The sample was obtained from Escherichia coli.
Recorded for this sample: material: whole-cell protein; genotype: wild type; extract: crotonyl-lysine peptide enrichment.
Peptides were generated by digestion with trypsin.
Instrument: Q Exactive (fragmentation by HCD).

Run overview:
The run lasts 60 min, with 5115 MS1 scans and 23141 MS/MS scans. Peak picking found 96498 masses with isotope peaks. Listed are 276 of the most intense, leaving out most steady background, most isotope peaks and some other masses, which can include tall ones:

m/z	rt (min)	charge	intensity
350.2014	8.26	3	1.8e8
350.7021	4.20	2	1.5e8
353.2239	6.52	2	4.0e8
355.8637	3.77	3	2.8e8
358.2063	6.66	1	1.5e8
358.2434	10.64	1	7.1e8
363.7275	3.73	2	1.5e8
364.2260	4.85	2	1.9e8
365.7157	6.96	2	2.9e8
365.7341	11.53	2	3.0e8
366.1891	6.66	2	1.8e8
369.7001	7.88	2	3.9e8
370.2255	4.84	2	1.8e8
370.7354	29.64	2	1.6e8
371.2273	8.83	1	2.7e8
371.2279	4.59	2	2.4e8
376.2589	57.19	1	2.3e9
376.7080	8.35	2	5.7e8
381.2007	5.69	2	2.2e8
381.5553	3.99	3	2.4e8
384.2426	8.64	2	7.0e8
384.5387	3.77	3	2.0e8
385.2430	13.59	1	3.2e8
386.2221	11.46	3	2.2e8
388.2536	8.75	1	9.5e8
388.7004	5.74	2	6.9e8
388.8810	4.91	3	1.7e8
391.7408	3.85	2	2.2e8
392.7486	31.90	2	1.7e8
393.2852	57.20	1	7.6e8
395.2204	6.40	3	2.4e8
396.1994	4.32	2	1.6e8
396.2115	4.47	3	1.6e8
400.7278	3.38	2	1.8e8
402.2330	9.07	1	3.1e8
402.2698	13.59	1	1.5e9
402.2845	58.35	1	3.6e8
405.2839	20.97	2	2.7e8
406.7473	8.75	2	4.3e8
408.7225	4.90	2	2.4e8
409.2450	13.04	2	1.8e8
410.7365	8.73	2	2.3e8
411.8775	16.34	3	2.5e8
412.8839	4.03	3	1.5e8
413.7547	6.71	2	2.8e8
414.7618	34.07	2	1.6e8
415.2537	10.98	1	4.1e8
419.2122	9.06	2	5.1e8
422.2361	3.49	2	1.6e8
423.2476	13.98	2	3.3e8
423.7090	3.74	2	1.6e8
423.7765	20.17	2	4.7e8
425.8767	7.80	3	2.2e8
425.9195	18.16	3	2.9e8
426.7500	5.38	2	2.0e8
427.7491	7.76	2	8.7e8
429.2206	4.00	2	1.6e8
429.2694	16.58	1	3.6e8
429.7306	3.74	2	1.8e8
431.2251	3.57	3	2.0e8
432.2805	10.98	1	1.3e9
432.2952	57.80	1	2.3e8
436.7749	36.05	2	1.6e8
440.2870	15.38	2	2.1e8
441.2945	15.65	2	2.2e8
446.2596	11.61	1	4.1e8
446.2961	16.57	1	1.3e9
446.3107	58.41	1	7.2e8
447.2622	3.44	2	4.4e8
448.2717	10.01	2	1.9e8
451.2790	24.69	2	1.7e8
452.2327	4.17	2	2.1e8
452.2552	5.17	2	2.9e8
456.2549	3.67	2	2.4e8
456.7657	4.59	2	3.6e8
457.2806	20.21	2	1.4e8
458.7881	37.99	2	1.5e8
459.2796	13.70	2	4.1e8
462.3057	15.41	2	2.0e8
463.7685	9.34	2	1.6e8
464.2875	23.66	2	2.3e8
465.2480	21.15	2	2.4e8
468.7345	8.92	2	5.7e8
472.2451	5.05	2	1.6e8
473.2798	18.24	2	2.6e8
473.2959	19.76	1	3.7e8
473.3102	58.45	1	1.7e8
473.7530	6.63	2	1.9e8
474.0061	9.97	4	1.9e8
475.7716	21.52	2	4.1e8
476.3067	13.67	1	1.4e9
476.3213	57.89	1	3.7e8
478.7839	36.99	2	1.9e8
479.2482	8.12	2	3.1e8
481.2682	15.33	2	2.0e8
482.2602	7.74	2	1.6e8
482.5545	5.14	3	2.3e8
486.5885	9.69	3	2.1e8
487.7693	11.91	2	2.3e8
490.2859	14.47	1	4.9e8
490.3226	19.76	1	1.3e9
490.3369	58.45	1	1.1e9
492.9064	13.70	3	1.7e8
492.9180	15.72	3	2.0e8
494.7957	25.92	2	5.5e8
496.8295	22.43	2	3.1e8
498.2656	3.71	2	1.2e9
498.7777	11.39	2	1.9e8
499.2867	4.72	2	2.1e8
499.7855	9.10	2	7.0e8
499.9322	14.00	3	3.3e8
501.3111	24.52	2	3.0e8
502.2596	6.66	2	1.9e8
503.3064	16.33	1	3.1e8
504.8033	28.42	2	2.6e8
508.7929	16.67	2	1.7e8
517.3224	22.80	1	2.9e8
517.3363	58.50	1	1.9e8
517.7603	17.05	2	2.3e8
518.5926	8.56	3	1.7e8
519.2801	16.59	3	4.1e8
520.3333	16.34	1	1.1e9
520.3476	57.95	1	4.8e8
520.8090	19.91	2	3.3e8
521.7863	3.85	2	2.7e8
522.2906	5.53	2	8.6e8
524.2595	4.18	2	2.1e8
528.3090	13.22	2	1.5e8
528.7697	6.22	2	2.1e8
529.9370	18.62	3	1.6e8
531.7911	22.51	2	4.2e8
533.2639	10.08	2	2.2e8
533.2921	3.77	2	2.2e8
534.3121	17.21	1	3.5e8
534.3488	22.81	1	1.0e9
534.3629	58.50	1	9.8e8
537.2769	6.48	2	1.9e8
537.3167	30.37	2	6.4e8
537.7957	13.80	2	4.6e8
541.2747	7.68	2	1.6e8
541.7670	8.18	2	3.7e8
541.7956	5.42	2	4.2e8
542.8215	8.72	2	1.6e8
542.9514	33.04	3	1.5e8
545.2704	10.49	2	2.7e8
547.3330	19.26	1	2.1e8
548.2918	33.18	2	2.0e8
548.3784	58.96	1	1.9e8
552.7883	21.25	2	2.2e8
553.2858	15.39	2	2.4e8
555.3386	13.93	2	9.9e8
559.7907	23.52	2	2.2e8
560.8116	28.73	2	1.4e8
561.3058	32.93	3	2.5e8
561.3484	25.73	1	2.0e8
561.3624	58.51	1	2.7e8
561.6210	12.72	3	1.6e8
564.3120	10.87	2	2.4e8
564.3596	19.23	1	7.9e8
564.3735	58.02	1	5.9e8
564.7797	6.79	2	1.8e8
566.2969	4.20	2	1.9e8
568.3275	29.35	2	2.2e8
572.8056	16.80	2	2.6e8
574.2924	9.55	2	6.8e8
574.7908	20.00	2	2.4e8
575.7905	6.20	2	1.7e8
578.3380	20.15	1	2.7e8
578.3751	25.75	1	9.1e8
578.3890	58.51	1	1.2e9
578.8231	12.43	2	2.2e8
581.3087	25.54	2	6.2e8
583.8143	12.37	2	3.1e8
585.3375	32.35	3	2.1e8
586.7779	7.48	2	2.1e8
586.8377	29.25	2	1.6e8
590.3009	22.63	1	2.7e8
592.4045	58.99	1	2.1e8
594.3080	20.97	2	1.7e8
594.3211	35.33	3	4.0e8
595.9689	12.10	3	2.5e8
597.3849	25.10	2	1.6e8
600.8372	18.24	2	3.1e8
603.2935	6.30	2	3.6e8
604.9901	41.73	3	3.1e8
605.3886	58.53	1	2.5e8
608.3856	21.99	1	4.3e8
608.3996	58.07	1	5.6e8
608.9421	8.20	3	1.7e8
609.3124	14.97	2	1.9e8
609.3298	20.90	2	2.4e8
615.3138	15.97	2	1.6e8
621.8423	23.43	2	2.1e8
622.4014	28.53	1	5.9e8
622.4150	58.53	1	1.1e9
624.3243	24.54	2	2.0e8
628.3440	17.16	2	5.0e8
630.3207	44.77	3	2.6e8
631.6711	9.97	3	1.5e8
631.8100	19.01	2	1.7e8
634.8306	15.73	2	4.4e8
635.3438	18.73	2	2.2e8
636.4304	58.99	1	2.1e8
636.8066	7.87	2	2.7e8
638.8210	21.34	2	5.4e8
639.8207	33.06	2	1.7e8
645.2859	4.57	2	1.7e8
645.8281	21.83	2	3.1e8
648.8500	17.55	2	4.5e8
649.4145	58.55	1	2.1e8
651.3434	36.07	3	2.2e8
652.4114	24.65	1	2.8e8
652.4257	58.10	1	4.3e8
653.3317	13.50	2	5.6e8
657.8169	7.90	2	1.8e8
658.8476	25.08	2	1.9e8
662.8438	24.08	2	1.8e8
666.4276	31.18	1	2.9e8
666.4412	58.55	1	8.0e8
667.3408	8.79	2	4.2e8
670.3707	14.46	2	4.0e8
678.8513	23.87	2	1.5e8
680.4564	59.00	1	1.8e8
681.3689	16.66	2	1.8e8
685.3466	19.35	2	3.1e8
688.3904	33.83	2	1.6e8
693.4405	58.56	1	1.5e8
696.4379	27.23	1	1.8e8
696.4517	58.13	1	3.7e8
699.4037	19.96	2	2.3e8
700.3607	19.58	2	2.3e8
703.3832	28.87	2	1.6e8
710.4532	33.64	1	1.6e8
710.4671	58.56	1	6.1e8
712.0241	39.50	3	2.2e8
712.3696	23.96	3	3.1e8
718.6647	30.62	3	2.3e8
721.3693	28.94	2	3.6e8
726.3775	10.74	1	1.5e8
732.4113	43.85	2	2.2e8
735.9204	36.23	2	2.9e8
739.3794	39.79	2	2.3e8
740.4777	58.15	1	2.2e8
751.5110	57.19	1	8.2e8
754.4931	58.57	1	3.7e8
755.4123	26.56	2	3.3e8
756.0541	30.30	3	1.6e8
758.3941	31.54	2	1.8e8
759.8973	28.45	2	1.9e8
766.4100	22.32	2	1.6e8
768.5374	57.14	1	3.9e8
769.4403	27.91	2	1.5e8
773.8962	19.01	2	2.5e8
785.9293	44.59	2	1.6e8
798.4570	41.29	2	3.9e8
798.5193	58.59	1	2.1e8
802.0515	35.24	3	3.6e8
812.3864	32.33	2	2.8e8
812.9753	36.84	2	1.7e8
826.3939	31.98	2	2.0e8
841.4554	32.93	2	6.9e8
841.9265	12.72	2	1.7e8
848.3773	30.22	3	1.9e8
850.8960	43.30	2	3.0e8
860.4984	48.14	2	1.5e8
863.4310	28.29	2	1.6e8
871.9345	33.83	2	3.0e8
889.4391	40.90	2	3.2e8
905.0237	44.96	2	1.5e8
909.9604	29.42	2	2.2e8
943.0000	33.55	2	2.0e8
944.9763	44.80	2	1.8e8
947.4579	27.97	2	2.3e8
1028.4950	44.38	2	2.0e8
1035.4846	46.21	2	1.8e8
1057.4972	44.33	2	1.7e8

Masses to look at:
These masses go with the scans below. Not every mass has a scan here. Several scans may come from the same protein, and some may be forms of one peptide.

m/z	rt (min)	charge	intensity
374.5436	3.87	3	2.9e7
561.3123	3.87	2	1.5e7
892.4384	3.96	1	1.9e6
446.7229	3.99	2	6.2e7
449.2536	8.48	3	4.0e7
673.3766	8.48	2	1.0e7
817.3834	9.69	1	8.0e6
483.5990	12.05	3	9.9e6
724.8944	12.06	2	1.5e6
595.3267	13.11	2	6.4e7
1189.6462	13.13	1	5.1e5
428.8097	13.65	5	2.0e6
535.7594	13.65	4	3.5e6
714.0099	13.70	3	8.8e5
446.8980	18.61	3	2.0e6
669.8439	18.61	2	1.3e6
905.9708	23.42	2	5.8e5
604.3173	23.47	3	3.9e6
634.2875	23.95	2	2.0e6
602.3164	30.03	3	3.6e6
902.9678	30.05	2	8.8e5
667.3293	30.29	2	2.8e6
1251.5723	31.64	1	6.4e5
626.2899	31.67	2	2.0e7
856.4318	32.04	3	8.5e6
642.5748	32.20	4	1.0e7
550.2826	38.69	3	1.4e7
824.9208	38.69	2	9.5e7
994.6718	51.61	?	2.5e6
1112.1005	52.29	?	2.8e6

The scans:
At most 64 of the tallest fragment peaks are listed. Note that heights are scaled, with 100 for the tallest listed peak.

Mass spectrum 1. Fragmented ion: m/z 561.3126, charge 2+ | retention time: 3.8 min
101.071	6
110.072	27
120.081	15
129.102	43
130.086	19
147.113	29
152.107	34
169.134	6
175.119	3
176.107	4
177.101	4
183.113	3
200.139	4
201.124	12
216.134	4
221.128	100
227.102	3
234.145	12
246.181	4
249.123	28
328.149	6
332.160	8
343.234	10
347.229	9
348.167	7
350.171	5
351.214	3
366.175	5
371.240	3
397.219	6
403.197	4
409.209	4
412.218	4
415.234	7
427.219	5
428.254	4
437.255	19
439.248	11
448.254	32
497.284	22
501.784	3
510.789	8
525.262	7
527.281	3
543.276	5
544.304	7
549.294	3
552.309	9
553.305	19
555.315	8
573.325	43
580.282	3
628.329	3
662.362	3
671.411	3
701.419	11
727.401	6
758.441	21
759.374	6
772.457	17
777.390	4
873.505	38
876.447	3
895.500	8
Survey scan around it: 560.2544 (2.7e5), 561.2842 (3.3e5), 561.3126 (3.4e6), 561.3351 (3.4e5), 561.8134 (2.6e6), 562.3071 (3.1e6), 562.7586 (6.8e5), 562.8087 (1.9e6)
Best hit: TFTAKPETVK
Certainty: 0.99
Ion assignments:
- immonium F, 120.08
- y1-H2O+, 129.10
- y1-NH3+, 130.09
- y1+, 147.11
- int TV-H2O, 183.11
- int AK, 200.14
- int TV, 201.12
- a2+, 221.13
- int PE, 227.10
- y2+, 246.18
- b2+, 249.12
- int PET, 328.15
- b3-H2O+, 332.16
- y3+, 347.23
- b3+, 350.17
- y6++, 351.21
- b4-H2O+, 403.20
- int PETV, 427.22
- y8-H2O++, 428.25
- y8++, 437.26
- int FTAK, 448.25
- y9-H2O++, 501.78
- y9++, 510.79
- precursor-H2O++, 552.31
- y5-H2O+, 555.32
- y5+, 573.33
- y6+, 701.42
- y7+, 772.46
- y8+, 873.51
- b8+, 876.45

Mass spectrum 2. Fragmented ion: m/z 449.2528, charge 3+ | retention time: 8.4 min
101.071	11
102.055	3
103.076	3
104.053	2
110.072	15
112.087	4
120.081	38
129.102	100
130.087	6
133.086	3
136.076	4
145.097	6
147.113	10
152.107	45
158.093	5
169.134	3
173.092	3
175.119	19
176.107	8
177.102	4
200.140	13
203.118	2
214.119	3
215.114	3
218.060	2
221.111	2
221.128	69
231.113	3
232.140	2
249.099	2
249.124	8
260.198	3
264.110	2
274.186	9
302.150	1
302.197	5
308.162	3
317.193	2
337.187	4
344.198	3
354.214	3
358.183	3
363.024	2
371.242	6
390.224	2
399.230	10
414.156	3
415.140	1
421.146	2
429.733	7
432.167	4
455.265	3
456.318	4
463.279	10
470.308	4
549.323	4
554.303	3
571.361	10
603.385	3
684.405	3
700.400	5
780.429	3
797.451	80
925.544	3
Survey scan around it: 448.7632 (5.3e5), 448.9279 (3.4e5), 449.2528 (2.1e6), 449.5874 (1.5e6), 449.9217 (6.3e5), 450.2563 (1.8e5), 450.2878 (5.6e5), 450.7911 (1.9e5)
Relative to scan 1, the neutral mass is about 224.13 Da heavier. Recurring here: that scan's b2+. Shifted by that mass: scan 1's y1+ to 371.24 (y2+ here), y2+ to 470.31 (y3+ here), y3+ to 571.36 (y4+ here), y5+ to 797.45 (y6+ here), y6+ to 925.54 (y7+ here).
Best hit: TFTAKPETVK[Crotonyl]R
Certainty: 0.99
Ion assignments:
- immonium E, 102.06
- immonium R-NH3, 112.09
- immonium F, 120.08
- int TA-CO, 145.10
- y1-NH3+, 158.09
- int TA, 173.09
- y1+, 175.12
- int AK, 200.14
- a2+, 221.13
- b2-H2O+, 231.11
- b2+, 249.12
- y2-NH3+, 354.21
- y2+, 371.24
- y6-H2O++, 390.22
- y6++, 399.23
- y7++, 463.28
- y3+, 470.31
- y9++, 549.32
- y4+, 571.36
- y5+, 700.40
- y6-NH3+, 780.43
- y6+, 797.45
- y7+, 925.54

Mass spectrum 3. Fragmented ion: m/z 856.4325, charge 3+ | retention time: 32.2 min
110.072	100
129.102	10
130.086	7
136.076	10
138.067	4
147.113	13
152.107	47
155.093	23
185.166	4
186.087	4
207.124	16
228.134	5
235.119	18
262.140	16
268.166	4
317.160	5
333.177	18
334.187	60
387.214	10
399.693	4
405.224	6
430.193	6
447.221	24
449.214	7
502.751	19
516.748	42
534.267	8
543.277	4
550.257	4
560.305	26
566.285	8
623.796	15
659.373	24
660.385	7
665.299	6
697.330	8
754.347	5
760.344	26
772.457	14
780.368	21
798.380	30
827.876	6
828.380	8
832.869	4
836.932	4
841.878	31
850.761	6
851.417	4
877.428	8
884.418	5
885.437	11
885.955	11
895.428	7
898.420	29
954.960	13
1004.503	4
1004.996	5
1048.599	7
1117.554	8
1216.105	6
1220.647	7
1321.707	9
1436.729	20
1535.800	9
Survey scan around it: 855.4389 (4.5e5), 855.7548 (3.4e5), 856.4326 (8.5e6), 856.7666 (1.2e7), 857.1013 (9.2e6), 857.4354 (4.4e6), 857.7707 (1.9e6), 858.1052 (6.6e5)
Best hit: HK[Crotonyl]AEYTPHVDTGDYIIVLNADK
Certainty: 0.99
Ion assignments:
- immonium H, 110.07
- y1-H2O+, 129.10
- y1-NH3+, 130.09
- immonium Y, 136.08
- y1+, 147.11
- int NA, 186.09
- int PH-CO, 207.12
- int LN, 228.13
- int PH, 235.12
- y2+, 262.14
- int K[Crotonyl]A, 268.17
- b2-NH3+, 317.16
- y3+, 333.18
- b2+, 334.19
- b3-H2O+, 387.21
- b6++, 399.69
- b3+, 405.22
- y4-NH3+, 430.19
- y4+, 447.22
- int PHVD, 449.21
- b8++, 516.75
- b4+, 534.27
- y5-NH3+, 543.28
- y5+, 560.31
- b9++, 566.29
- b10++, 623.80
- y6+, 659.37
- b5+, 697.33
- b13++, 760.34
- y7+, 772.46
- b6-H2O+, 780.37
- b6+, 798.38
- b14-H2O++, 832.87
- y15++, 836.93
- b14++, 841.88
- precursor-NH3+++, 850.76
- b7-H2O+, 877.43
- b7+, 895.43
- b15++, 898.42
- b16++, 954.96
- b17++, 1004.50
- y9+, 1048.60
- y20++, 1117.55
- y11+, 1220.65
- y12+, 1321.71
- y13+, 1436.73
- y14+, 1535.80

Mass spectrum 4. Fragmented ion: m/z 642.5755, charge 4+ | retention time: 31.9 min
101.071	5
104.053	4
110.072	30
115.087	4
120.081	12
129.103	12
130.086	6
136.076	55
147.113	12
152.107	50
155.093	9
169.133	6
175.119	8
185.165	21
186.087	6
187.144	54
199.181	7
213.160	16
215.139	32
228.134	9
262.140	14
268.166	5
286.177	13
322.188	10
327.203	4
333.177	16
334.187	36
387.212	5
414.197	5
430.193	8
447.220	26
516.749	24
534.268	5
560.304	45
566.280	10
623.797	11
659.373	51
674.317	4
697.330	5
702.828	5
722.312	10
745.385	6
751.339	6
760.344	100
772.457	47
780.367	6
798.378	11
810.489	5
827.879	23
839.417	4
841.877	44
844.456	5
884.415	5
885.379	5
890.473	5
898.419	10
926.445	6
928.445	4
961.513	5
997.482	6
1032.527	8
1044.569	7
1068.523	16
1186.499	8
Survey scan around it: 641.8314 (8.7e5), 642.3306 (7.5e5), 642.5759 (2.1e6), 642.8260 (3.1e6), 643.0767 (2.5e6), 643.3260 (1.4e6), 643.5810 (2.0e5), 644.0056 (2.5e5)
Same neutral mass as scan 3, at another charge and at about the same time. Shared peaks include scan 3's b15++, y1+, y2+, y3+, y4+, y5+, y6+ and y7+.
Best hit: HK[Crotonyl]AEYTPHVDTGDYIIVLNADK
Certainty: 0.99
Ion assignments:
- immonium H, 110.07
- y1-H2O+, 129.10
- y1-NH3+, 130.09
- immonium Y, 136.08
- y1+, 147.11
- int IV-CO, 185.17
- int NA, 186.09
- int IV, 213.16
- int LN, 228.13
- y2+, 262.14
- int K[Crotonyl]A, 268.17
- int VLN, 327.20
- y3+, 333.18
- b2+, 334.19
- b3-H2O+, 387.21
- int LNAD, 414.20
- y4-NH3+, 430.19
- y4+, 447.22
- b8++, 516.75
- b4+, 534.27
- y5+, 560.30
- b9++, 566.28
- b10++, 623.80
- y6+, 659.37
- b11++, 674.32
- b5+, 697.33
- b12++, 702.83
- b13-H2O++, 751.34
- b13++, 760.34
- y7+, 772.46
- b6-H2O+, 780.37
- b6+, 798.38
- b14++, 841.88
- b15++, 898.42

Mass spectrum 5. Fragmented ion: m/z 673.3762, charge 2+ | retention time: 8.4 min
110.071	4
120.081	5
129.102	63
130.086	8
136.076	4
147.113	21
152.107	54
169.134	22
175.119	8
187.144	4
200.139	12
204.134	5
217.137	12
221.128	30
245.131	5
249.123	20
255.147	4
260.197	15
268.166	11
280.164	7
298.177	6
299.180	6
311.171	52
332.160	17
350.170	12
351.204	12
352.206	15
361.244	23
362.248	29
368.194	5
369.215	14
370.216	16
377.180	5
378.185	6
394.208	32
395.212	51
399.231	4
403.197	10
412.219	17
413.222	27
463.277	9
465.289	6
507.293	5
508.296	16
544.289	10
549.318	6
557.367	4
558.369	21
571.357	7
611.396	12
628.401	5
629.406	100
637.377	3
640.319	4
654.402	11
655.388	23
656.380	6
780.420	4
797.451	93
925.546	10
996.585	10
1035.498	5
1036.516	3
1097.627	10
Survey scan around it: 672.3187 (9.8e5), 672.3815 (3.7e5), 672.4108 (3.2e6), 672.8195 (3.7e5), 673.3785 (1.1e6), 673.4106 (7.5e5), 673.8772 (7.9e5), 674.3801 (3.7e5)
Same neutral mass as scan 2, at another charge and at about the same time. Recurring here: scan 2's b2+, y1+, y4+, y6+, y6++, y7+, y7++ and y9++.
Best hit: TFTAKPETVK[Crotonyl]R
Certainty: 0.99
Ion assignments:
- immonium F, 120.08
- y1+, 175.12
- a2+, 221.13
- b2+, 249.12
- b3-H2O+, 332.16
- b3+, 350.17
- y6++, 399.23
- b4-H2O+, 403.20
- y7++, 463.28
- y9++, 549.32
- y4+, 571.36
- y6-NH3+, 780.42
- y6+, 797.45
- y7+, 925.55
- y8+, 996.59
- y9+, 1097.63

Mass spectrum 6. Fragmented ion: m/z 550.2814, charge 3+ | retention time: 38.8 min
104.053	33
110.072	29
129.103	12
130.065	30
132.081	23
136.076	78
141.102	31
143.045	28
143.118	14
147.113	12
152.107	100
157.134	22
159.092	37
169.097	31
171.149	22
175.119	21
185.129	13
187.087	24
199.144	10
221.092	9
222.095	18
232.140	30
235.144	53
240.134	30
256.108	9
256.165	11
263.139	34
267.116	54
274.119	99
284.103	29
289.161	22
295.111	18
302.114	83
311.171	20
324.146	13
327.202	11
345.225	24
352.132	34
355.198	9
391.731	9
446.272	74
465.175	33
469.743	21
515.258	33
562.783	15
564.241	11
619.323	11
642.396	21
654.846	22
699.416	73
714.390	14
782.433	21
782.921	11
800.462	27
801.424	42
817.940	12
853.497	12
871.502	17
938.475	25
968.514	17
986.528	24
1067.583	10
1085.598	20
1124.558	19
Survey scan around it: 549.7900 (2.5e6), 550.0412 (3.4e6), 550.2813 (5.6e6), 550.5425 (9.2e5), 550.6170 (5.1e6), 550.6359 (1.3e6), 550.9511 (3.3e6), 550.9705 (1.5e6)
Best hit: DWYVVDATGK[Crotonyl]TLGR
Certainty: 0.99
Ion assignments:
- immonium Y, 136.08
- immonium W, 159.09
- int VV-CO, 171.15
- y1+, 175.12
- int VV, 199.14
- y2+, 232.14
- int YV-CO, 235.14
- int YV, 263.14
- a2+, 274.12
- b2-H2O+, 284.10
- b2+, 302.11
- y3+, 345.23
- int TGK[Crotonyl], 355.20
- y7-H2O++, 391.73
- y4+, 446.27
- b3+, 465.18
- b4+, 564.24
- y5+, 642.40
- y6+, 699.42
- y7+, 800.46
- y8-H2O+, 853.50
- y8+, 871.50
- y9-H2O+, 968.51
- y9+, 986.53
- y10-H2O+, 1067.58
- y10+, 1085.60

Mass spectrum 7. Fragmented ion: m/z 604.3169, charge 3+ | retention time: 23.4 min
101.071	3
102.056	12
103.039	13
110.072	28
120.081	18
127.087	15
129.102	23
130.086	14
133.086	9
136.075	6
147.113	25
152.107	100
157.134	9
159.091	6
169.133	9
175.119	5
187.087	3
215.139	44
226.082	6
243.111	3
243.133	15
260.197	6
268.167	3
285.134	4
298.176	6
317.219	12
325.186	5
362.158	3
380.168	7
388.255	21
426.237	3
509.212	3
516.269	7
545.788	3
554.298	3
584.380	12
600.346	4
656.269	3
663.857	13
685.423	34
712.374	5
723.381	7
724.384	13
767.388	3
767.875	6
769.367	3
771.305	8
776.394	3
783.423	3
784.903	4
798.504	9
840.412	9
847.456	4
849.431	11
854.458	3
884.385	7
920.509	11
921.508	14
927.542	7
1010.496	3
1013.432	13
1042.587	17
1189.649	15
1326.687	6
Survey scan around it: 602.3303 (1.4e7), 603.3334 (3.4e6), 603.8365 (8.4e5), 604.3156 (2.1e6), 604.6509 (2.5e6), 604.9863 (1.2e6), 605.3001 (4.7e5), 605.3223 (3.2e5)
Best hit: LENQHFDEITK[Crotonyl]AGLK
Certainty: 0.99
Ion assignments:
- immonium Q, 101.07
- immonium E, 102.06
- immonium H, 110.07
- immonium F, 120.08
- y1-H2O+, 129.10
- y1-NH3+, 130.09
- y1+, 147.11
- a2+, 215.14
- int NQ, 243.11
- b2+, 243.13
- y2+, 260.20
- int K[Crotonyl]A, 268.17
- int HF, 285.13
- int TK[Crotonyl], 298.18
- y3+, 317.22
- int K[Crotonyl]AG, 325.19
- int NQH, 380.17
- y4+, 388.26
- int TK[Crotonyl]AG, 426.24
- int ENQH, 509.21
- y5+, 584.38
- y11++, 663.86
- y6+, 685.42
- b13-NH3++, 767.88
- b6+, 769.37
- y13-NH3++, 776.39
- y13++, 784.90
- y7+, 798.50
- y14-H2O++, 840.41
- y14++, 849.43
- b7+, 884.39
- y8+, 927.54
- b8+, 1013.43
- y9+, 1042.59
- y10+, 1189.65
- y11+, 1326.69

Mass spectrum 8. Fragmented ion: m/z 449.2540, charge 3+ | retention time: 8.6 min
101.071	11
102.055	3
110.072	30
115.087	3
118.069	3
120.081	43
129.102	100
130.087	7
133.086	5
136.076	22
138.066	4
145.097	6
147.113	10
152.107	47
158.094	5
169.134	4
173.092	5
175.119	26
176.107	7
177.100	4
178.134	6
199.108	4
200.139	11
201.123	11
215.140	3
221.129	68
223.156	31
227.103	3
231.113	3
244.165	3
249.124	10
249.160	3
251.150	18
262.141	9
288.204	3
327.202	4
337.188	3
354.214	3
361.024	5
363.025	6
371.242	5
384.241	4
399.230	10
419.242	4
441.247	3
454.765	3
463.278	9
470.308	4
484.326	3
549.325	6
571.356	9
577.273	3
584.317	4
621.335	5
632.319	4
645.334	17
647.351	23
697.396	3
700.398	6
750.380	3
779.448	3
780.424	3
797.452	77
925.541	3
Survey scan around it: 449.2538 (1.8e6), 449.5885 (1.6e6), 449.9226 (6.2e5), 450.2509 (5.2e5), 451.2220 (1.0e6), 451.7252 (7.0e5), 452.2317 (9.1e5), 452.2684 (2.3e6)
Same neutral mass as scan 5, in a different charge state and at about the same time. The peaks in common include that scan's b2+, y1+, y4+, y6+, y6++, y7+, y7++ and y9++.
Best hit: TFTAKPETVK[Crotonyl]R
Certainty: 0.99
Ion assignments:
- immonium E, 102.06
- immonium F, 120.08
- y1-NH3+, 158.09
- y1+, 175.12
- a2+, 221.13
- b2-H2O+, 231.11
- b2+, 249.12
- y2-NH3+, 354.21
- y2+, 371.24
- y6++, 399.23
- y7-NH3++, 454.77
- y7++, 463.28
- y3+, 470.31
- y9++, 549.33
- y4+, 571.36
- y5+, 700.40
- y6-H2O+, 779.45
- y6-NH3+, 780.42
- y6+, 797.45
- y7+, 925.54

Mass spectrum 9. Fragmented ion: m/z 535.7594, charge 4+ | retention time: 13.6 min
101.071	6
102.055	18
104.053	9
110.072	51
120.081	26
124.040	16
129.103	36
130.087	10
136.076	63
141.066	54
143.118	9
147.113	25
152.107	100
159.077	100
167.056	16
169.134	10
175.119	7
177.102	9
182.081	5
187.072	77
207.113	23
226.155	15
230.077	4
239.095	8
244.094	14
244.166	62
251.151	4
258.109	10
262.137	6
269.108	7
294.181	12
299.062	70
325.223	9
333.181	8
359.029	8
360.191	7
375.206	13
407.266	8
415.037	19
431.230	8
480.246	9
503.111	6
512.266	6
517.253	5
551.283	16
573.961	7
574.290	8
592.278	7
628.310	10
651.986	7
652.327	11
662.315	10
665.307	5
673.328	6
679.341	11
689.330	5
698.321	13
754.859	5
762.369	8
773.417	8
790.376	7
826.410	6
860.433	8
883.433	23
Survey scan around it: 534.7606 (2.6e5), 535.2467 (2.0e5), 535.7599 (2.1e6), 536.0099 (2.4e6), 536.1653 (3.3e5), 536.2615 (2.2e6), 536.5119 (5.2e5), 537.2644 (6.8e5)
Best hit: GEAYK[Crotonyl]KPDHYEEIHMPK
Certainty: 0.85
Not ruled out: GEAYKK[Crotonyl]PDHYEEIHMPK [0.15]
Ion assignments for the first candidate:
- immonium E, 102.06
- immonium M, 104.05
- immonium H, 110.07
- y1-H2O+, 129.10
- y1-NH3+, 130.09
- immonium Y, 136.08
- y1+, 147.11
- a2+, 159.08
- b2+, 187.07
- y2-H2O+, 226.16
- y2+, 244.17
- int IH, 251.15
- b3+, 258.11
- int HM, 269.11
- int K[Crotonyl]K, 325.22
- int YK[Crotonyl], 360.19
- y3+, 375.21
- int AYK[Crotonyl], 431.23
- y4+, 512.27
- y13+++, 573.96
- y9++, 592.28
- y14+++, 628.31
- y15+++, 651.99
- b16+++, 665.31
- y11++, 698.32
- y12++, 762.37
- y13++, 860.43
- y7+, 883.43

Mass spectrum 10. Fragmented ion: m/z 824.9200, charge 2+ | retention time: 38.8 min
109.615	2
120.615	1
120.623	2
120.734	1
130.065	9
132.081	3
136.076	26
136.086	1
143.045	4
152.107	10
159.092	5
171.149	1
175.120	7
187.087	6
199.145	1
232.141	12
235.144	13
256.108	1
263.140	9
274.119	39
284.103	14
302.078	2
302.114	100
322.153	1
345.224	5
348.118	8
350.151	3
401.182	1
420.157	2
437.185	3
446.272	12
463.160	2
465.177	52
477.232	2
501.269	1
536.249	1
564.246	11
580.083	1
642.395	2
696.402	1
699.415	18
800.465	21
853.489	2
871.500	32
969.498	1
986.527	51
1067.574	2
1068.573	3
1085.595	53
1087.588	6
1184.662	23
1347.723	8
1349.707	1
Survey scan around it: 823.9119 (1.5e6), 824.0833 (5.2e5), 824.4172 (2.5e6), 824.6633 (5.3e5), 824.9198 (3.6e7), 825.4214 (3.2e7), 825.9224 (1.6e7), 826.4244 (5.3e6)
Same neutral mass as scan 6, at another charge and at about the same time. Shared peaks include scan 6's y3+, y4+, y5+, y6+, y7+, y8+, y9+ and y10+.
Best hit: DWYVVDATGK[Crotonyl]TLGR
Certainty: 0.99
Ion assignments:
- immonium Y, 136.08
- immonium W, 159.09
- int VV-CO, 171.15
- y1+, 175.12
- int VV, 199.15
- y2+, 232.14
- int YV-CO, 235.14
- int YV, 263.14
- a2+, 274.12
- b2-H2O+, 284.10
- b2+, 302.11
- int WY-CO, 322.15
- y3+, 345.22
- int WY, 350.15
- a3+, 437.19
- y4+, 446.27
- b3+, 465.18
- int YVVD, 477.23
- a4+, 536.25
- b4+, 564.25
- y5+, 642.40
- y6+, 699.42
- y7+, 800.47
- y8-H2O+, 853.49
- y8+, 871.50
- y9-NH3+, 969.50
- y9+, 986.53
- y10-NH3+, 1068.57
- y10+, 1085.60
- y11+, 1184.66
- y12+, 1347.72

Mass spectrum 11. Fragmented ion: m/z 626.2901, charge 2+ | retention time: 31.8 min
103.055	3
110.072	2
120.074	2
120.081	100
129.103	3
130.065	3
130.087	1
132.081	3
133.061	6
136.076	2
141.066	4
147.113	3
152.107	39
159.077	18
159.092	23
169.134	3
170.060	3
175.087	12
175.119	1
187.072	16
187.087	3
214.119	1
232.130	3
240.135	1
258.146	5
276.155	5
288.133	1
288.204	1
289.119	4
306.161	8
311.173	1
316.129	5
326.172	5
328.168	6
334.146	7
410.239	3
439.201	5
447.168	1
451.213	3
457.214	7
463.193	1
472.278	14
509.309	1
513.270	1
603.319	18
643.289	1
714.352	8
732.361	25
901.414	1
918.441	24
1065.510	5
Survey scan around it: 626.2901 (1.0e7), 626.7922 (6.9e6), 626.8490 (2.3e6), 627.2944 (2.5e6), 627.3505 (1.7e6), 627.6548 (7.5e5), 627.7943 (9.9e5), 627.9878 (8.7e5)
Best hit: DAFWEMK[Crotonyl]EK
Certainty: 0.99
Ion assignments:
- immonium F, 120.08
- y1-H2O+, 129.10
- y1-NH3+, 130.09
- y1+, 147.11
- a2+, 159.08
- immonium W, 159.09
- b2+, 187.07
- y2-H2O+, 258.15
- y2+, 276.16
- b3-H2O+, 316.13
- int K[Crotonyl]E, 326.17
- int MK[Crotonyl], 328.17
- int EMK[Crotonyl]-H2O, 439.20
- int WEM, 447.17
- y6-NH3++, 451.21
- int EMK[Crotonyl], 457.21
- y3+, 472.28
- y4+, 603.32
- int WEMK[Crotonyl], 643.29
- y5-H2O+, 714.35
- y5+, 732.36
- y6-NH3+, 901.41
- y6+, 918.44
- y7+, 1065.51

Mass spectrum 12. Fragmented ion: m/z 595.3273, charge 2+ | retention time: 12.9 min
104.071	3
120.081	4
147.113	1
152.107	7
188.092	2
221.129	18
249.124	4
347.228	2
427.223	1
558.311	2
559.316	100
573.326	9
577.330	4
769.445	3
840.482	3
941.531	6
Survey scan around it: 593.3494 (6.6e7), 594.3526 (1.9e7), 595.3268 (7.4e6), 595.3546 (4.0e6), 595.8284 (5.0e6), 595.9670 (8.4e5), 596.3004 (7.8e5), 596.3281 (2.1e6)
Against scan 1, the neutral mass is about 68.03 Da heavier. Shared peaks include scan 1's b2+, y1+, y3+ and y5+. Moved by the same mass: scan 1's y6+ to 769.45, y7+ to 840.48, y8+ to 941.53.
Best hit: TFTAK[Crotonyl]PETVK
Certainty: 0.99
Ion assignments:
- immonium F, 120.08
- y1+, 147.11
- a2+, 221.13
- b2+, 249.12
- y3+, 347.23
- int PETV, 427.22
- y5+, 573.33
- y6+, 769.45
- y7+, 840.48
- y8+, 941.53

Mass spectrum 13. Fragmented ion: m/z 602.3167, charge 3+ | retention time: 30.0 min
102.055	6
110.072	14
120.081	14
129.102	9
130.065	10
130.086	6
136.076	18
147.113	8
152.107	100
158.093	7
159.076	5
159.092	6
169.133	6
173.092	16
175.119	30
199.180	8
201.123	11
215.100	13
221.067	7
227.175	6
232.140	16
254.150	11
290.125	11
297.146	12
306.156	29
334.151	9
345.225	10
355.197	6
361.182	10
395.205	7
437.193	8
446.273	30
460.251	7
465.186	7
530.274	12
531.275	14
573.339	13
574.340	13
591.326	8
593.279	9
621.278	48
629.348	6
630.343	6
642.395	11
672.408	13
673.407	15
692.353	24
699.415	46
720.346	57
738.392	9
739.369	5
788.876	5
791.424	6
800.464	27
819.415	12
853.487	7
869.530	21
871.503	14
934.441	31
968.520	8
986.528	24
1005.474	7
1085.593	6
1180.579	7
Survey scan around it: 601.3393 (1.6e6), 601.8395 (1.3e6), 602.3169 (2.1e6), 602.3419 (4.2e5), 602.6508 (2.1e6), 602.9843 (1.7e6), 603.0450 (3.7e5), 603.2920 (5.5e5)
Relative to scan 10, the neutral mass is about 156.10 Da heavier. Recurring here: that scan's y3+, y4+, y5+, y6+, y7+, y8+, y9+ and y10+. Moved by the same mass: that scan's b3+ to 621.28 (b4+ here), b4+ to 720.35 (b5+ here).
Best hit: RDWYVVDATGK[Crotonyl]TLGR
Certainty: 0.99
Ion assignments:
- immonium Y, 136.08
- y1-NH3+, 158.09
- int TG, 159.08
- immonium W, 159.09
- int AT, 173.09
- y1+, 175.12
- y2+, 232.14
- int GK[Crotonyl], 254.15
- y3+, 345.23
- int TGK[Crotonyl], 355.20
- y4+, 446.27
- b4+, 621.28
- y5+, 642.40
- a5+, 692.35
- y6+, 699.42
- b5+, 720.35
- a6+, 791.42
- y7+, 800.46
- b6+, 819.42
- y8-H2O+, 853.49
- y8+, 871.50
- b7+, 934.44
- y9-H2O+, 968.52
- y9+, 986.53
- b8+, 1005.47
- y10+, 1085.59

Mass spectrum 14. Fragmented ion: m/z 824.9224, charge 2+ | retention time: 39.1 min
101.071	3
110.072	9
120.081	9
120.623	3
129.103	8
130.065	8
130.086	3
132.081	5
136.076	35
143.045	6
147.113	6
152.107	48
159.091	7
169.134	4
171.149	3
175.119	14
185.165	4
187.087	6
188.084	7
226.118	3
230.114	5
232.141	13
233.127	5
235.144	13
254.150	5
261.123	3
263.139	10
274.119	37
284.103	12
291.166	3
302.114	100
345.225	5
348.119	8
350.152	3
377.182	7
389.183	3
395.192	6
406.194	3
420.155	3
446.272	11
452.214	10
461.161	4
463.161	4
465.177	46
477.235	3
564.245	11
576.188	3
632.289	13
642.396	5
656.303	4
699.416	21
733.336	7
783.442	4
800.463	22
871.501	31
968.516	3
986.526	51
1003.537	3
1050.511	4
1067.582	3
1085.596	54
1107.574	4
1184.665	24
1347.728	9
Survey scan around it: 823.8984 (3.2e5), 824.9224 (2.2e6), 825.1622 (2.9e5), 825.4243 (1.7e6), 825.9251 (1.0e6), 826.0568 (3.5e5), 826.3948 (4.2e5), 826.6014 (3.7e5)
Same precursor as scan 10 and at about the same time. The peaks in common include scan 10's y5+, y6+, y7+, y8+, y9+, y10+, y11+ and y12+.
Best hit: DWYVVDATGK[Crotonyl]TLGR
Certainty: 0.99
Ion assignments:
- immonium Y, 136.08
- immonium W, 159.09
- y1+, 175.12
- int ATG, 230.11
- y2+, 232.14
- int YV-CO, 235.14
- int GK[Crotonyl], 254.15
- int YV, 263.14
- a2+, 274.12
- b2-H2O+, 284.10
- b2+, 302.11
- y3+, 345.23
- int WY, 350.15
- y4+, 446.27
- b3+, 465.18
- int YVVD, 477.24
- b4+, 564.25
- y5+, 642.40
- y6+, 699.42
- y7-NH3+, 783.44
- y7+, 800.46
- y8+, 871.50
- y9-H2O+, 968.52
- y9+, 986.53
- y10-H2O+, 1067.58
- y10+, 1085.60
- y11+, 1184.67
- y12+, 1347.73

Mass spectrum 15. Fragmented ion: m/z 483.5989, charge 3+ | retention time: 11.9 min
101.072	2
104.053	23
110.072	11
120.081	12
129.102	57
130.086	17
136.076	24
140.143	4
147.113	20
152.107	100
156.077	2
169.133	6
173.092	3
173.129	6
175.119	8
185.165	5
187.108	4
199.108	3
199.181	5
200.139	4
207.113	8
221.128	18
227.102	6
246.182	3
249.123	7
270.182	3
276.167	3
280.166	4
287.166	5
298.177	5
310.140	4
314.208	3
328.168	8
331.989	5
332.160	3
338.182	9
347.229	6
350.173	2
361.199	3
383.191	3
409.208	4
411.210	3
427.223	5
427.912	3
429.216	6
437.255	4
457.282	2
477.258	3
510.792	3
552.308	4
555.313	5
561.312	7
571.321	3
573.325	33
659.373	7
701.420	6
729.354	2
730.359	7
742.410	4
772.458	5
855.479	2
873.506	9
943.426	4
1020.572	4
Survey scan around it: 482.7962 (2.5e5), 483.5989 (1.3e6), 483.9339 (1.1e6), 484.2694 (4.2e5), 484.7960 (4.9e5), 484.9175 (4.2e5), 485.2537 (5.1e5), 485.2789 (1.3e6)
Compared with scan 12, the neutral mass is about 259.13 Da heavier. The peaks in common include that scan's y1+, y3+ and y5+.
Best hit: MK[Crotonyl]TFTAKPETVK
Certainty: 0.99
Ion assignments:
- immonium M, 104.05
- immonium F, 120.08
- y1-H2O+, 129.10
- y1-NH3+, 130.09
- y1+, 147.11
- b2-NH3++, 156.08
- y2+, 246.18
- y5++, 287.17
- b2+, 328.17
- int TFT-H2O, 332.16
- y3+, 347.23
- int TFT, 350.17
- b3-H2O+, 411.21
- b3+, 429.22
- y8++, 437.26
- y9++, 510.79
- y10-H2O++, 552.31
- y5-H2O+, 555.31
- y10++, 561.31
- y5+, 573.33
- y11++, 659.37
- y6+, 701.42
- b6-H2O+, 730.36
- y7+, 772.46
- y8+, 873.51
- y9+, 1020.57

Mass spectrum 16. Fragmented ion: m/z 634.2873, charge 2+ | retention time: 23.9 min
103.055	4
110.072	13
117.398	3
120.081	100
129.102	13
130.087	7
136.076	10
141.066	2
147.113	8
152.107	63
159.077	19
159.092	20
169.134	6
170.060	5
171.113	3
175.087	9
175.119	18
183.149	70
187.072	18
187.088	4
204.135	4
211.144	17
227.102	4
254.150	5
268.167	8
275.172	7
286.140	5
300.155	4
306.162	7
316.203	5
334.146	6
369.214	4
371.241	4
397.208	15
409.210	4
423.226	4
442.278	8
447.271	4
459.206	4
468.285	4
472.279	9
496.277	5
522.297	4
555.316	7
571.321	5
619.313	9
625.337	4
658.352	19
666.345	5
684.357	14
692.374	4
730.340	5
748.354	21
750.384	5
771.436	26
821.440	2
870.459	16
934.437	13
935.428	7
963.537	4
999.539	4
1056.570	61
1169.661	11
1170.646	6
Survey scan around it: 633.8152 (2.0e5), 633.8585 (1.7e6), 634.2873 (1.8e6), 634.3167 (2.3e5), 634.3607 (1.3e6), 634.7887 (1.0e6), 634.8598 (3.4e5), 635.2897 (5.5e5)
Compared with scan 11, this peptide measures about 15.99 Da heavier. Recurring here: that scan's b2+, y1+ and y3+. Moved by the same mass: that scan's y4+ to 619.31, y5+ to 748.35, y6+ to 934.44.
Best hit: DAFWEM[Oxidation]K[Crotonyl]EK
Certainty: 0.99
Ion assignments:
- immonium F, 120.08
- y1-H2O+, 129.10
- y1-NH3+, 130.09
- y1+, 147.11
- a2+, 159.08
- immonium W, 159.09
- b2+, 187.07
- y6-NH3++, 459.21
- y3+, 472.28
- y4-CH4SO+, 555.32
- y4+, 619.31
- y5-CH4SO+, 684.36
- y5-H2O+, 730.34
- y5+, 748.35
- y6+, 934.44

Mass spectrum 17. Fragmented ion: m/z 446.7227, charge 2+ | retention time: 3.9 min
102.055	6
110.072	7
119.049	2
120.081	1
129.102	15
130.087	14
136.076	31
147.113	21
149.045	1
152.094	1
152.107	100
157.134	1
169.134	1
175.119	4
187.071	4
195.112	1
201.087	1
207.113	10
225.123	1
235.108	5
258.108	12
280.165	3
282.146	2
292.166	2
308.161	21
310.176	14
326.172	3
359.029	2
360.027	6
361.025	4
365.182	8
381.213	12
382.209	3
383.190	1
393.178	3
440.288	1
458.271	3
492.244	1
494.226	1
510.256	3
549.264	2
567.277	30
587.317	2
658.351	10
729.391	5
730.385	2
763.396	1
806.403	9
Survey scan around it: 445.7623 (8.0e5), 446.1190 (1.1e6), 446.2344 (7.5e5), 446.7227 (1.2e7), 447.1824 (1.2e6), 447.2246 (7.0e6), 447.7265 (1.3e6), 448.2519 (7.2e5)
Best hit: EK[Crotonyl]GEAYK
Certainty: 0.99
Ion assignments:
- a1+, 102.06
- y1-H2O+, 129.10
- y1-NH3+, 130.09
- immonium Y, 136.08
- y1+, 147.11
- int GE, 187.07
- int EA, 201.09
- int AY-CO, 207.11
- int AY, 235.11
- int GEA, 258.11
- y2-H2O+, 292.17
- b2-H2O+, 308.16
- y2+, 310.18
- b2+, 326.17
- b3-H2O+, 365.18
- y3+, 381.21
- b3+, 383.19
- y4-H2O+, 492.24
- b4-H2O+, 494.23
- y4+, 510.26
- y5-H2O+, 549.26
- y5+, 567.28
- y6+, 763.40

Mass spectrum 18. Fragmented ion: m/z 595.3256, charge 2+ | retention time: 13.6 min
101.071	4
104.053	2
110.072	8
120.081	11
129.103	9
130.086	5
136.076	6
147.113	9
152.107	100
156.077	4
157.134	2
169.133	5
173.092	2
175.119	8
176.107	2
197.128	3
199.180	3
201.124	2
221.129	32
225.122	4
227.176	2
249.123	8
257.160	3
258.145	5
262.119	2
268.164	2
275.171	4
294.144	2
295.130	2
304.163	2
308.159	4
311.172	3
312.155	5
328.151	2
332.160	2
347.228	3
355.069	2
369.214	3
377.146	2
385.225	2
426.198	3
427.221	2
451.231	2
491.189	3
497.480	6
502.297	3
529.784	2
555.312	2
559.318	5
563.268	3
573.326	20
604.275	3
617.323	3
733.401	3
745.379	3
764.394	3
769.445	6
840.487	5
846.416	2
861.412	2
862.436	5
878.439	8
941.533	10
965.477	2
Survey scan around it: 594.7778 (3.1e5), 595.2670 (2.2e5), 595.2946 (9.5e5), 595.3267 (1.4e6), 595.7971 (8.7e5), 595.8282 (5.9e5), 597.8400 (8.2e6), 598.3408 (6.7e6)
Same precursor as scan 12. Shared peaks include scan 12's b2+, y1+, y3+, y5+, y6+, y7+ and y8+.
Best hit: TFTAK[Crotonyl]PETVK
Certainty: 0.99
Ion assignments:
- immonium F, 120.08
- y1-H2O+, 129.10
- y1-NH3+, 130.09
- y1+, 147.11
- a2+, 221.13
- b2+, 249.12
- int PET, 328.15
- b3-H2O+, 332.16
- y3+, 347.23
- int TAK[Crotonyl], 369.21
- y6++, 385.23
- int PETV, 427.22
- y5-H2O+, 555.31
- y5+, 573.33
- b5+, 617.32
- y6+, 769.45
- y7+, 840.49
- y8+, 941.53

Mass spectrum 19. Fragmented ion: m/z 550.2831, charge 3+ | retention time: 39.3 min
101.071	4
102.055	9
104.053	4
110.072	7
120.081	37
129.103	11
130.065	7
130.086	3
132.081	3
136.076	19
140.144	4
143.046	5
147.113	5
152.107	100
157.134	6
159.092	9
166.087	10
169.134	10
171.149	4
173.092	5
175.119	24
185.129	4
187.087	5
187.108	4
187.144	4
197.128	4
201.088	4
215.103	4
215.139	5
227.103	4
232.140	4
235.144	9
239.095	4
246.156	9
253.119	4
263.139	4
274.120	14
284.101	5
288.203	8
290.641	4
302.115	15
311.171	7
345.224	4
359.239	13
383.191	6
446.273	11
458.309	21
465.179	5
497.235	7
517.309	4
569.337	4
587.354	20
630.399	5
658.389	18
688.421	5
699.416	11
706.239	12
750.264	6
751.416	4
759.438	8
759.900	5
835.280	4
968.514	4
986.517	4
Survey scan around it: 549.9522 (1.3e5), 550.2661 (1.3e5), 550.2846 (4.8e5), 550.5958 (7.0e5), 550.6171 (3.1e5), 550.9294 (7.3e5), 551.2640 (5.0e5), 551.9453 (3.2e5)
The same neutral mass as scan 10, at another charge and at about the same time. Recurring here: scan 10's b2+, b3+, y1+, y2+, y3+, y4+, y6+ and y9+.
Best hit: DWYVVDATGK[Crotonyl]TLGR
Certainty: 0.99
Ion assignments:
- immonium Y, 136.08
- immonium W, 159.09
- y1+, 175.12
- y2+, 232.14
- a2+, 274.12
- b2-H2O+, 284.10
- b2+, 302.12
- y3+, 345.22
- y4+, 446.27
- b3+, 465.18
- y6+, 699.42
- y9-H2O+, 968.51
- y9+, 986.52

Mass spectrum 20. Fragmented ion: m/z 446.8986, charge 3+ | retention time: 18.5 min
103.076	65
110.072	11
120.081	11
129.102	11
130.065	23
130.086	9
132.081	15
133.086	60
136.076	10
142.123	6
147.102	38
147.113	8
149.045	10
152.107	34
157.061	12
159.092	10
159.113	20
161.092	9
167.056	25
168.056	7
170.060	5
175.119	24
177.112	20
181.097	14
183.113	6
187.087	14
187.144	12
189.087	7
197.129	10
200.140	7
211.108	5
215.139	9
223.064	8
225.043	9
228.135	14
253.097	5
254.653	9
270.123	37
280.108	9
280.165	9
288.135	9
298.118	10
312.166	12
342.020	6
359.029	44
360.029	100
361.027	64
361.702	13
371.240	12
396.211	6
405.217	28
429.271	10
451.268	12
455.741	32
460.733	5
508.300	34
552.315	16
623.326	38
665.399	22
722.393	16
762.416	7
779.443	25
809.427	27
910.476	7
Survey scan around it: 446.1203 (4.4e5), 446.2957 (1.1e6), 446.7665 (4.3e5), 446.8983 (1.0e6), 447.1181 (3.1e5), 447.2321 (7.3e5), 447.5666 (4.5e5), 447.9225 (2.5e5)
Best hit: EWLTSVDHK[Crotonyl]R
Certainty: 0.99
Ion assignments:
- immonium H, 110.07
- immonium W, 159.09
- y1+, 175.12
- y3++, 254.65
- a2+, 288.14
- b2-H2O+, 298.12
- y4++, 312.17
- y5++, 361.70
- y2+, 371.24
- y6-H2O++, 396.21
- y6++, 405.22
- y7++, 455.74
- y3+, 508.30
- y4+, 623.33
- y5+, 722.39
- y6+, 809.43
- y7+, 910.48

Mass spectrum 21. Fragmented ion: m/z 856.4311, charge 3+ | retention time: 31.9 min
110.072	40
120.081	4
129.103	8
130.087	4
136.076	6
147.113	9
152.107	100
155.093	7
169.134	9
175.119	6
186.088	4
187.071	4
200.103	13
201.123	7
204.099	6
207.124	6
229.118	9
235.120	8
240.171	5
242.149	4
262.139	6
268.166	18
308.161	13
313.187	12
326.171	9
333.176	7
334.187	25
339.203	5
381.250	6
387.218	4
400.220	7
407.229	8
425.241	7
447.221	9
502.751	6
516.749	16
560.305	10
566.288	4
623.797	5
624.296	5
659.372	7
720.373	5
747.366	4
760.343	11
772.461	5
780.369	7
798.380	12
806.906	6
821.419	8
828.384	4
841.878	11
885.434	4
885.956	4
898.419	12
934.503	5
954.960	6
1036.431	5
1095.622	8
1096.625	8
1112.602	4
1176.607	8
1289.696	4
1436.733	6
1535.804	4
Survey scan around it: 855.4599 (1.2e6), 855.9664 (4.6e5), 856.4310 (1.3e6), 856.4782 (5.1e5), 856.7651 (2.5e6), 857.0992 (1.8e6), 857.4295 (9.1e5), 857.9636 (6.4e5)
Same neutral mass as scan 4, at another charge and at about the same time. The peaks in common include that scan's b15++, y1+, y2+, y3+, y4+, y5+, y6+ and y7+.
Best hit: HK[Crotonyl]AEYTPHVDTGDYIIVLNADK
Certainty: 0.99
Ion assignments:
- immonium H, 110.07
- y1-H2O+, 129.10
- y1-NH3+, 130.09
- immonium Y, 136.08
- y1+, 147.11
- y2+, 262.14
- y3+, 333.18
- b2+, 334.19
- b3-H2O+, 387.22
- y4+, 447.22
- b8++, 516.75
- y5+, 560.31
- b9++, 566.29
- b10++, 623.80
- b10++ isotope, 624.30
- y6+, 659.37
- b13++, 760.34
- y7+, 772.46
- b6-H2O+, 780.37
- b6+, 798.38
- b14++, 841.88
- b15++, 898.42
- b16++, 954.96
- y13+, 1436.73
- y14+, 1535.80

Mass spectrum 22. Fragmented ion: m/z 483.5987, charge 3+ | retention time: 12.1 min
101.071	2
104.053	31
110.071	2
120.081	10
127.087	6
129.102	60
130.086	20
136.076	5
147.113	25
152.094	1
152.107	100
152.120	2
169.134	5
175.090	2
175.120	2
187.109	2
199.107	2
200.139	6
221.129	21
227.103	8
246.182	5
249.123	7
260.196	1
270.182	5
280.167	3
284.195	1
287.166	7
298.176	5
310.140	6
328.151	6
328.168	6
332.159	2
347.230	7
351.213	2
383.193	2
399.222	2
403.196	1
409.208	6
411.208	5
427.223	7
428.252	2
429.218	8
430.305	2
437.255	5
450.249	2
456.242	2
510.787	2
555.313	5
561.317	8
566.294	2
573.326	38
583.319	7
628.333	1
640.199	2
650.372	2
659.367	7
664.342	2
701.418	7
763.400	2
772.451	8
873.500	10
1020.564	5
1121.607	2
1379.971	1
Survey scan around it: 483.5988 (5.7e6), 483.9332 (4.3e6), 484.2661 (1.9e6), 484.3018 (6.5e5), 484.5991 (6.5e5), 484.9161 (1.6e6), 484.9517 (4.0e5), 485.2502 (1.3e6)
The same precursor as scan 15 and at about the same time. Recurring here: scan 15's y6+, y7+, y8+, y8++, y9+, y9++, y10++ and y11++.
Best hit: MK[Crotonyl]TFTAKPETVK
Certainty: 0.99
Ion assignments:
- immonium M, 104.05
- immonium F, 120.08
- y1-H2O+, 129.10
- y1-NH3+, 130.09
- y1+, 147.11
- int PE-CO, 199.11
- int AK, 200.14
- int TF-CO, 221.13
- int PE, 227.10
- y2+, 246.18
- int TF, 249.12
- int K[Crotonyl]T-CO, 270.18
- int K[Crotonyl]T-H2O, 280.17
- y5++, 287.17
- int K[Crotonyl]T, 298.18
- int PET-H2O, 310.14
- int PET, 328.15
- b2+, 328.17
- y3+, 347.23
- y6++, 351.21
- b3-H2O+, 411.21
- y8-H2O++, 428.25
- b3+, 429.22
- y8++, 437.26
- int KPET, 456.24
- y9++, 510.79
- y5-H2O+, 555.31
- y10++, 561.32
- y5+, 573.33
- y11-H2O++, 650.37
- y11++, 659.37
- y6+, 701.42
- y7+, 772.45
- y8+, 873.50
- y9+, 1020.56
- y10+, 1121.61

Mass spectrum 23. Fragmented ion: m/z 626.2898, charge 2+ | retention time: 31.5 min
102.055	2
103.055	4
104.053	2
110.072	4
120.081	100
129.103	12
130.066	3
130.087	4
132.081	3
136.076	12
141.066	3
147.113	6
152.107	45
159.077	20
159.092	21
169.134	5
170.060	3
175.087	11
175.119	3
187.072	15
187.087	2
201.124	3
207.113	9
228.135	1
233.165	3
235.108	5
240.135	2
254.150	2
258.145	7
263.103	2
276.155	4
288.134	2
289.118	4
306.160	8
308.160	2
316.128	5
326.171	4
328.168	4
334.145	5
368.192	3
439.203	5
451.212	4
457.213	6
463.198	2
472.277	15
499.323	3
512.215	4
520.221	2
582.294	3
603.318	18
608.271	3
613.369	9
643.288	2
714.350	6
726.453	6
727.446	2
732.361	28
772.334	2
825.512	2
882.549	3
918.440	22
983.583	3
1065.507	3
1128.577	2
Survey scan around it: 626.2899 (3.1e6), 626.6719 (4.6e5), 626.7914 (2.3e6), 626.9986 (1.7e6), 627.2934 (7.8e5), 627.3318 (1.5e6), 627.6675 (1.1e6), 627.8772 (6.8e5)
The same precursor as scan 11 and at about the same time. The peaks in common include scan 11's b2+, y1+, y2+, y3+, y4+, y5+, y6+ and y7+.
Best hit: DAFWEMK[Crotonyl]EK
Certainty: 0.99
Ion assignments:
- immonium E, 102.06
- immonium M, 104.05
- immonium F, 120.08
- y1-H2O+, 129.10
- y1-NH3+, 130.09
- y1+, 147.11
- a2+, 159.08
- immonium W, 159.09
- b2+, 187.07
- y2-H2O+, 258.15
- y2+, 276.16
- int K[Crotonyl]E-H2O, 308.16
- b3-H2O+, 316.13
- int K[Crotonyl]E, 326.17
- int MK[Crotonyl], 328.17
- int EMK[Crotonyl]-H2O, 439.20
- y6-NH3++, 451.21
- int EMK[Crotonyl], 457.21
- int FWE, 463.20
- y3+, 472.28
- b4+, 520.22
- y4+, 603.32
- int WEMK[Crotonyl], 643.29
- y5-H2O+, 714.35
- y5+, 732.36
- y6+, 918.44
- y7+, 1065.51

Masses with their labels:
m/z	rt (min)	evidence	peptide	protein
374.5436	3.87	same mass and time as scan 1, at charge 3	TFTAKPETVK	rplM
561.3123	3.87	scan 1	TFTAKPETVK	rplM
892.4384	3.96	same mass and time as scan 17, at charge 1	EK[Crotonyl]GEAYK	cyoB
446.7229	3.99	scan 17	EK[Crotonyl]GEAYK	cyoB
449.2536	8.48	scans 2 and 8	TFTAKPETVK[Crotonyl]R	rplM
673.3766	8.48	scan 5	TFTAKPETVK[Crotonyl]R	rplM
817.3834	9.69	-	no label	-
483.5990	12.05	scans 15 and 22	MK[Crotonyl]TFTAKPETVK	rplM
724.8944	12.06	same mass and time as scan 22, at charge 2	MK[Crotonyl]TFTAKPETVK	rplM
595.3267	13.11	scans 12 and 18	TFTAK[Crotonyl]PETVK	rplM
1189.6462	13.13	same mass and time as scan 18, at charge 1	TFTAK[Crotonyl]PETVK	rplM
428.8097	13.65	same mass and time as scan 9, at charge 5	GEAYK[Crotonyl]KPDHYEEIHMPK (site uncertain)	cyoB
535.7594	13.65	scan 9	GEAYK[Crotonyl]KPDHYEEIHMPK (site uncertain)	cyoB
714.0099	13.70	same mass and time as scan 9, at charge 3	GEAYK[Crotonyl]KPDHYEEIHMPK (site uncertain)	cyoB
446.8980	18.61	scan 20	EWLTSVDHK[Crotonyl]R	cyoB
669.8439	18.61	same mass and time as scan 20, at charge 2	EWLTSVDHK[Crotonyl]R	cyoB
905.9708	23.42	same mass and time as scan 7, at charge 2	LENQHFDEITK[Crotonyl]AGLK	cyoB
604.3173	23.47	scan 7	LENQHFDEITK[Crotonyl]AGLK	cyoB
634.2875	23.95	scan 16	DAFWEM[Oxidation]K[Crotonyl]EK	cyoB
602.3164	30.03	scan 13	RDWYVVDATGK[Crotonyl]TLGR	rplM
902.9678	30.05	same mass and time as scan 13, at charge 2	RDWYVVDATGK[Crotonyl]TLGR	rplM
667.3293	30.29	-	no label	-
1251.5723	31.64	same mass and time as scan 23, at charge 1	DAFWEMK[Crotonyl]EK	cyoB
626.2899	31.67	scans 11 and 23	DAFWEMK[Crotonyl]EK	cyoB
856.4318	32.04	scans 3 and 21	HK[Crotonyl]AEYTPHVDTGDYIIVLNADK	rplM
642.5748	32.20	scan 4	HK[Crotonyl]AEYTPHVDTGDYIIVLNADK	rplM
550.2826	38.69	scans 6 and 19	DWYVVDATGK[Crotonyl]TLGR	rplM
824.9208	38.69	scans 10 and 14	DWYVVDATGK[Crotonyl]TLGR	rplM
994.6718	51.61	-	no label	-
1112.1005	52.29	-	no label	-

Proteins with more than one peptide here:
- Scans 1, 2, 3, 4, 5, 6, 8, 10, 12, 13, 14, 15, 18, 19, 21 and 22: 6 peptides of Large ribosomal subunit protein uL13 (rplM, P0AA12). These scans cover residues 1-27 and 40-61 of its 142 residues.
- Scans 7, 9, 11, 16, 17, 20 and 23: 5 peptides of Cytochrome bo(3) ubiquinol oxidase subunit 1 (cyoB, P0ABJ0). These scans cover residues 47-56, 562-587 and 646-660 of its 663 residues.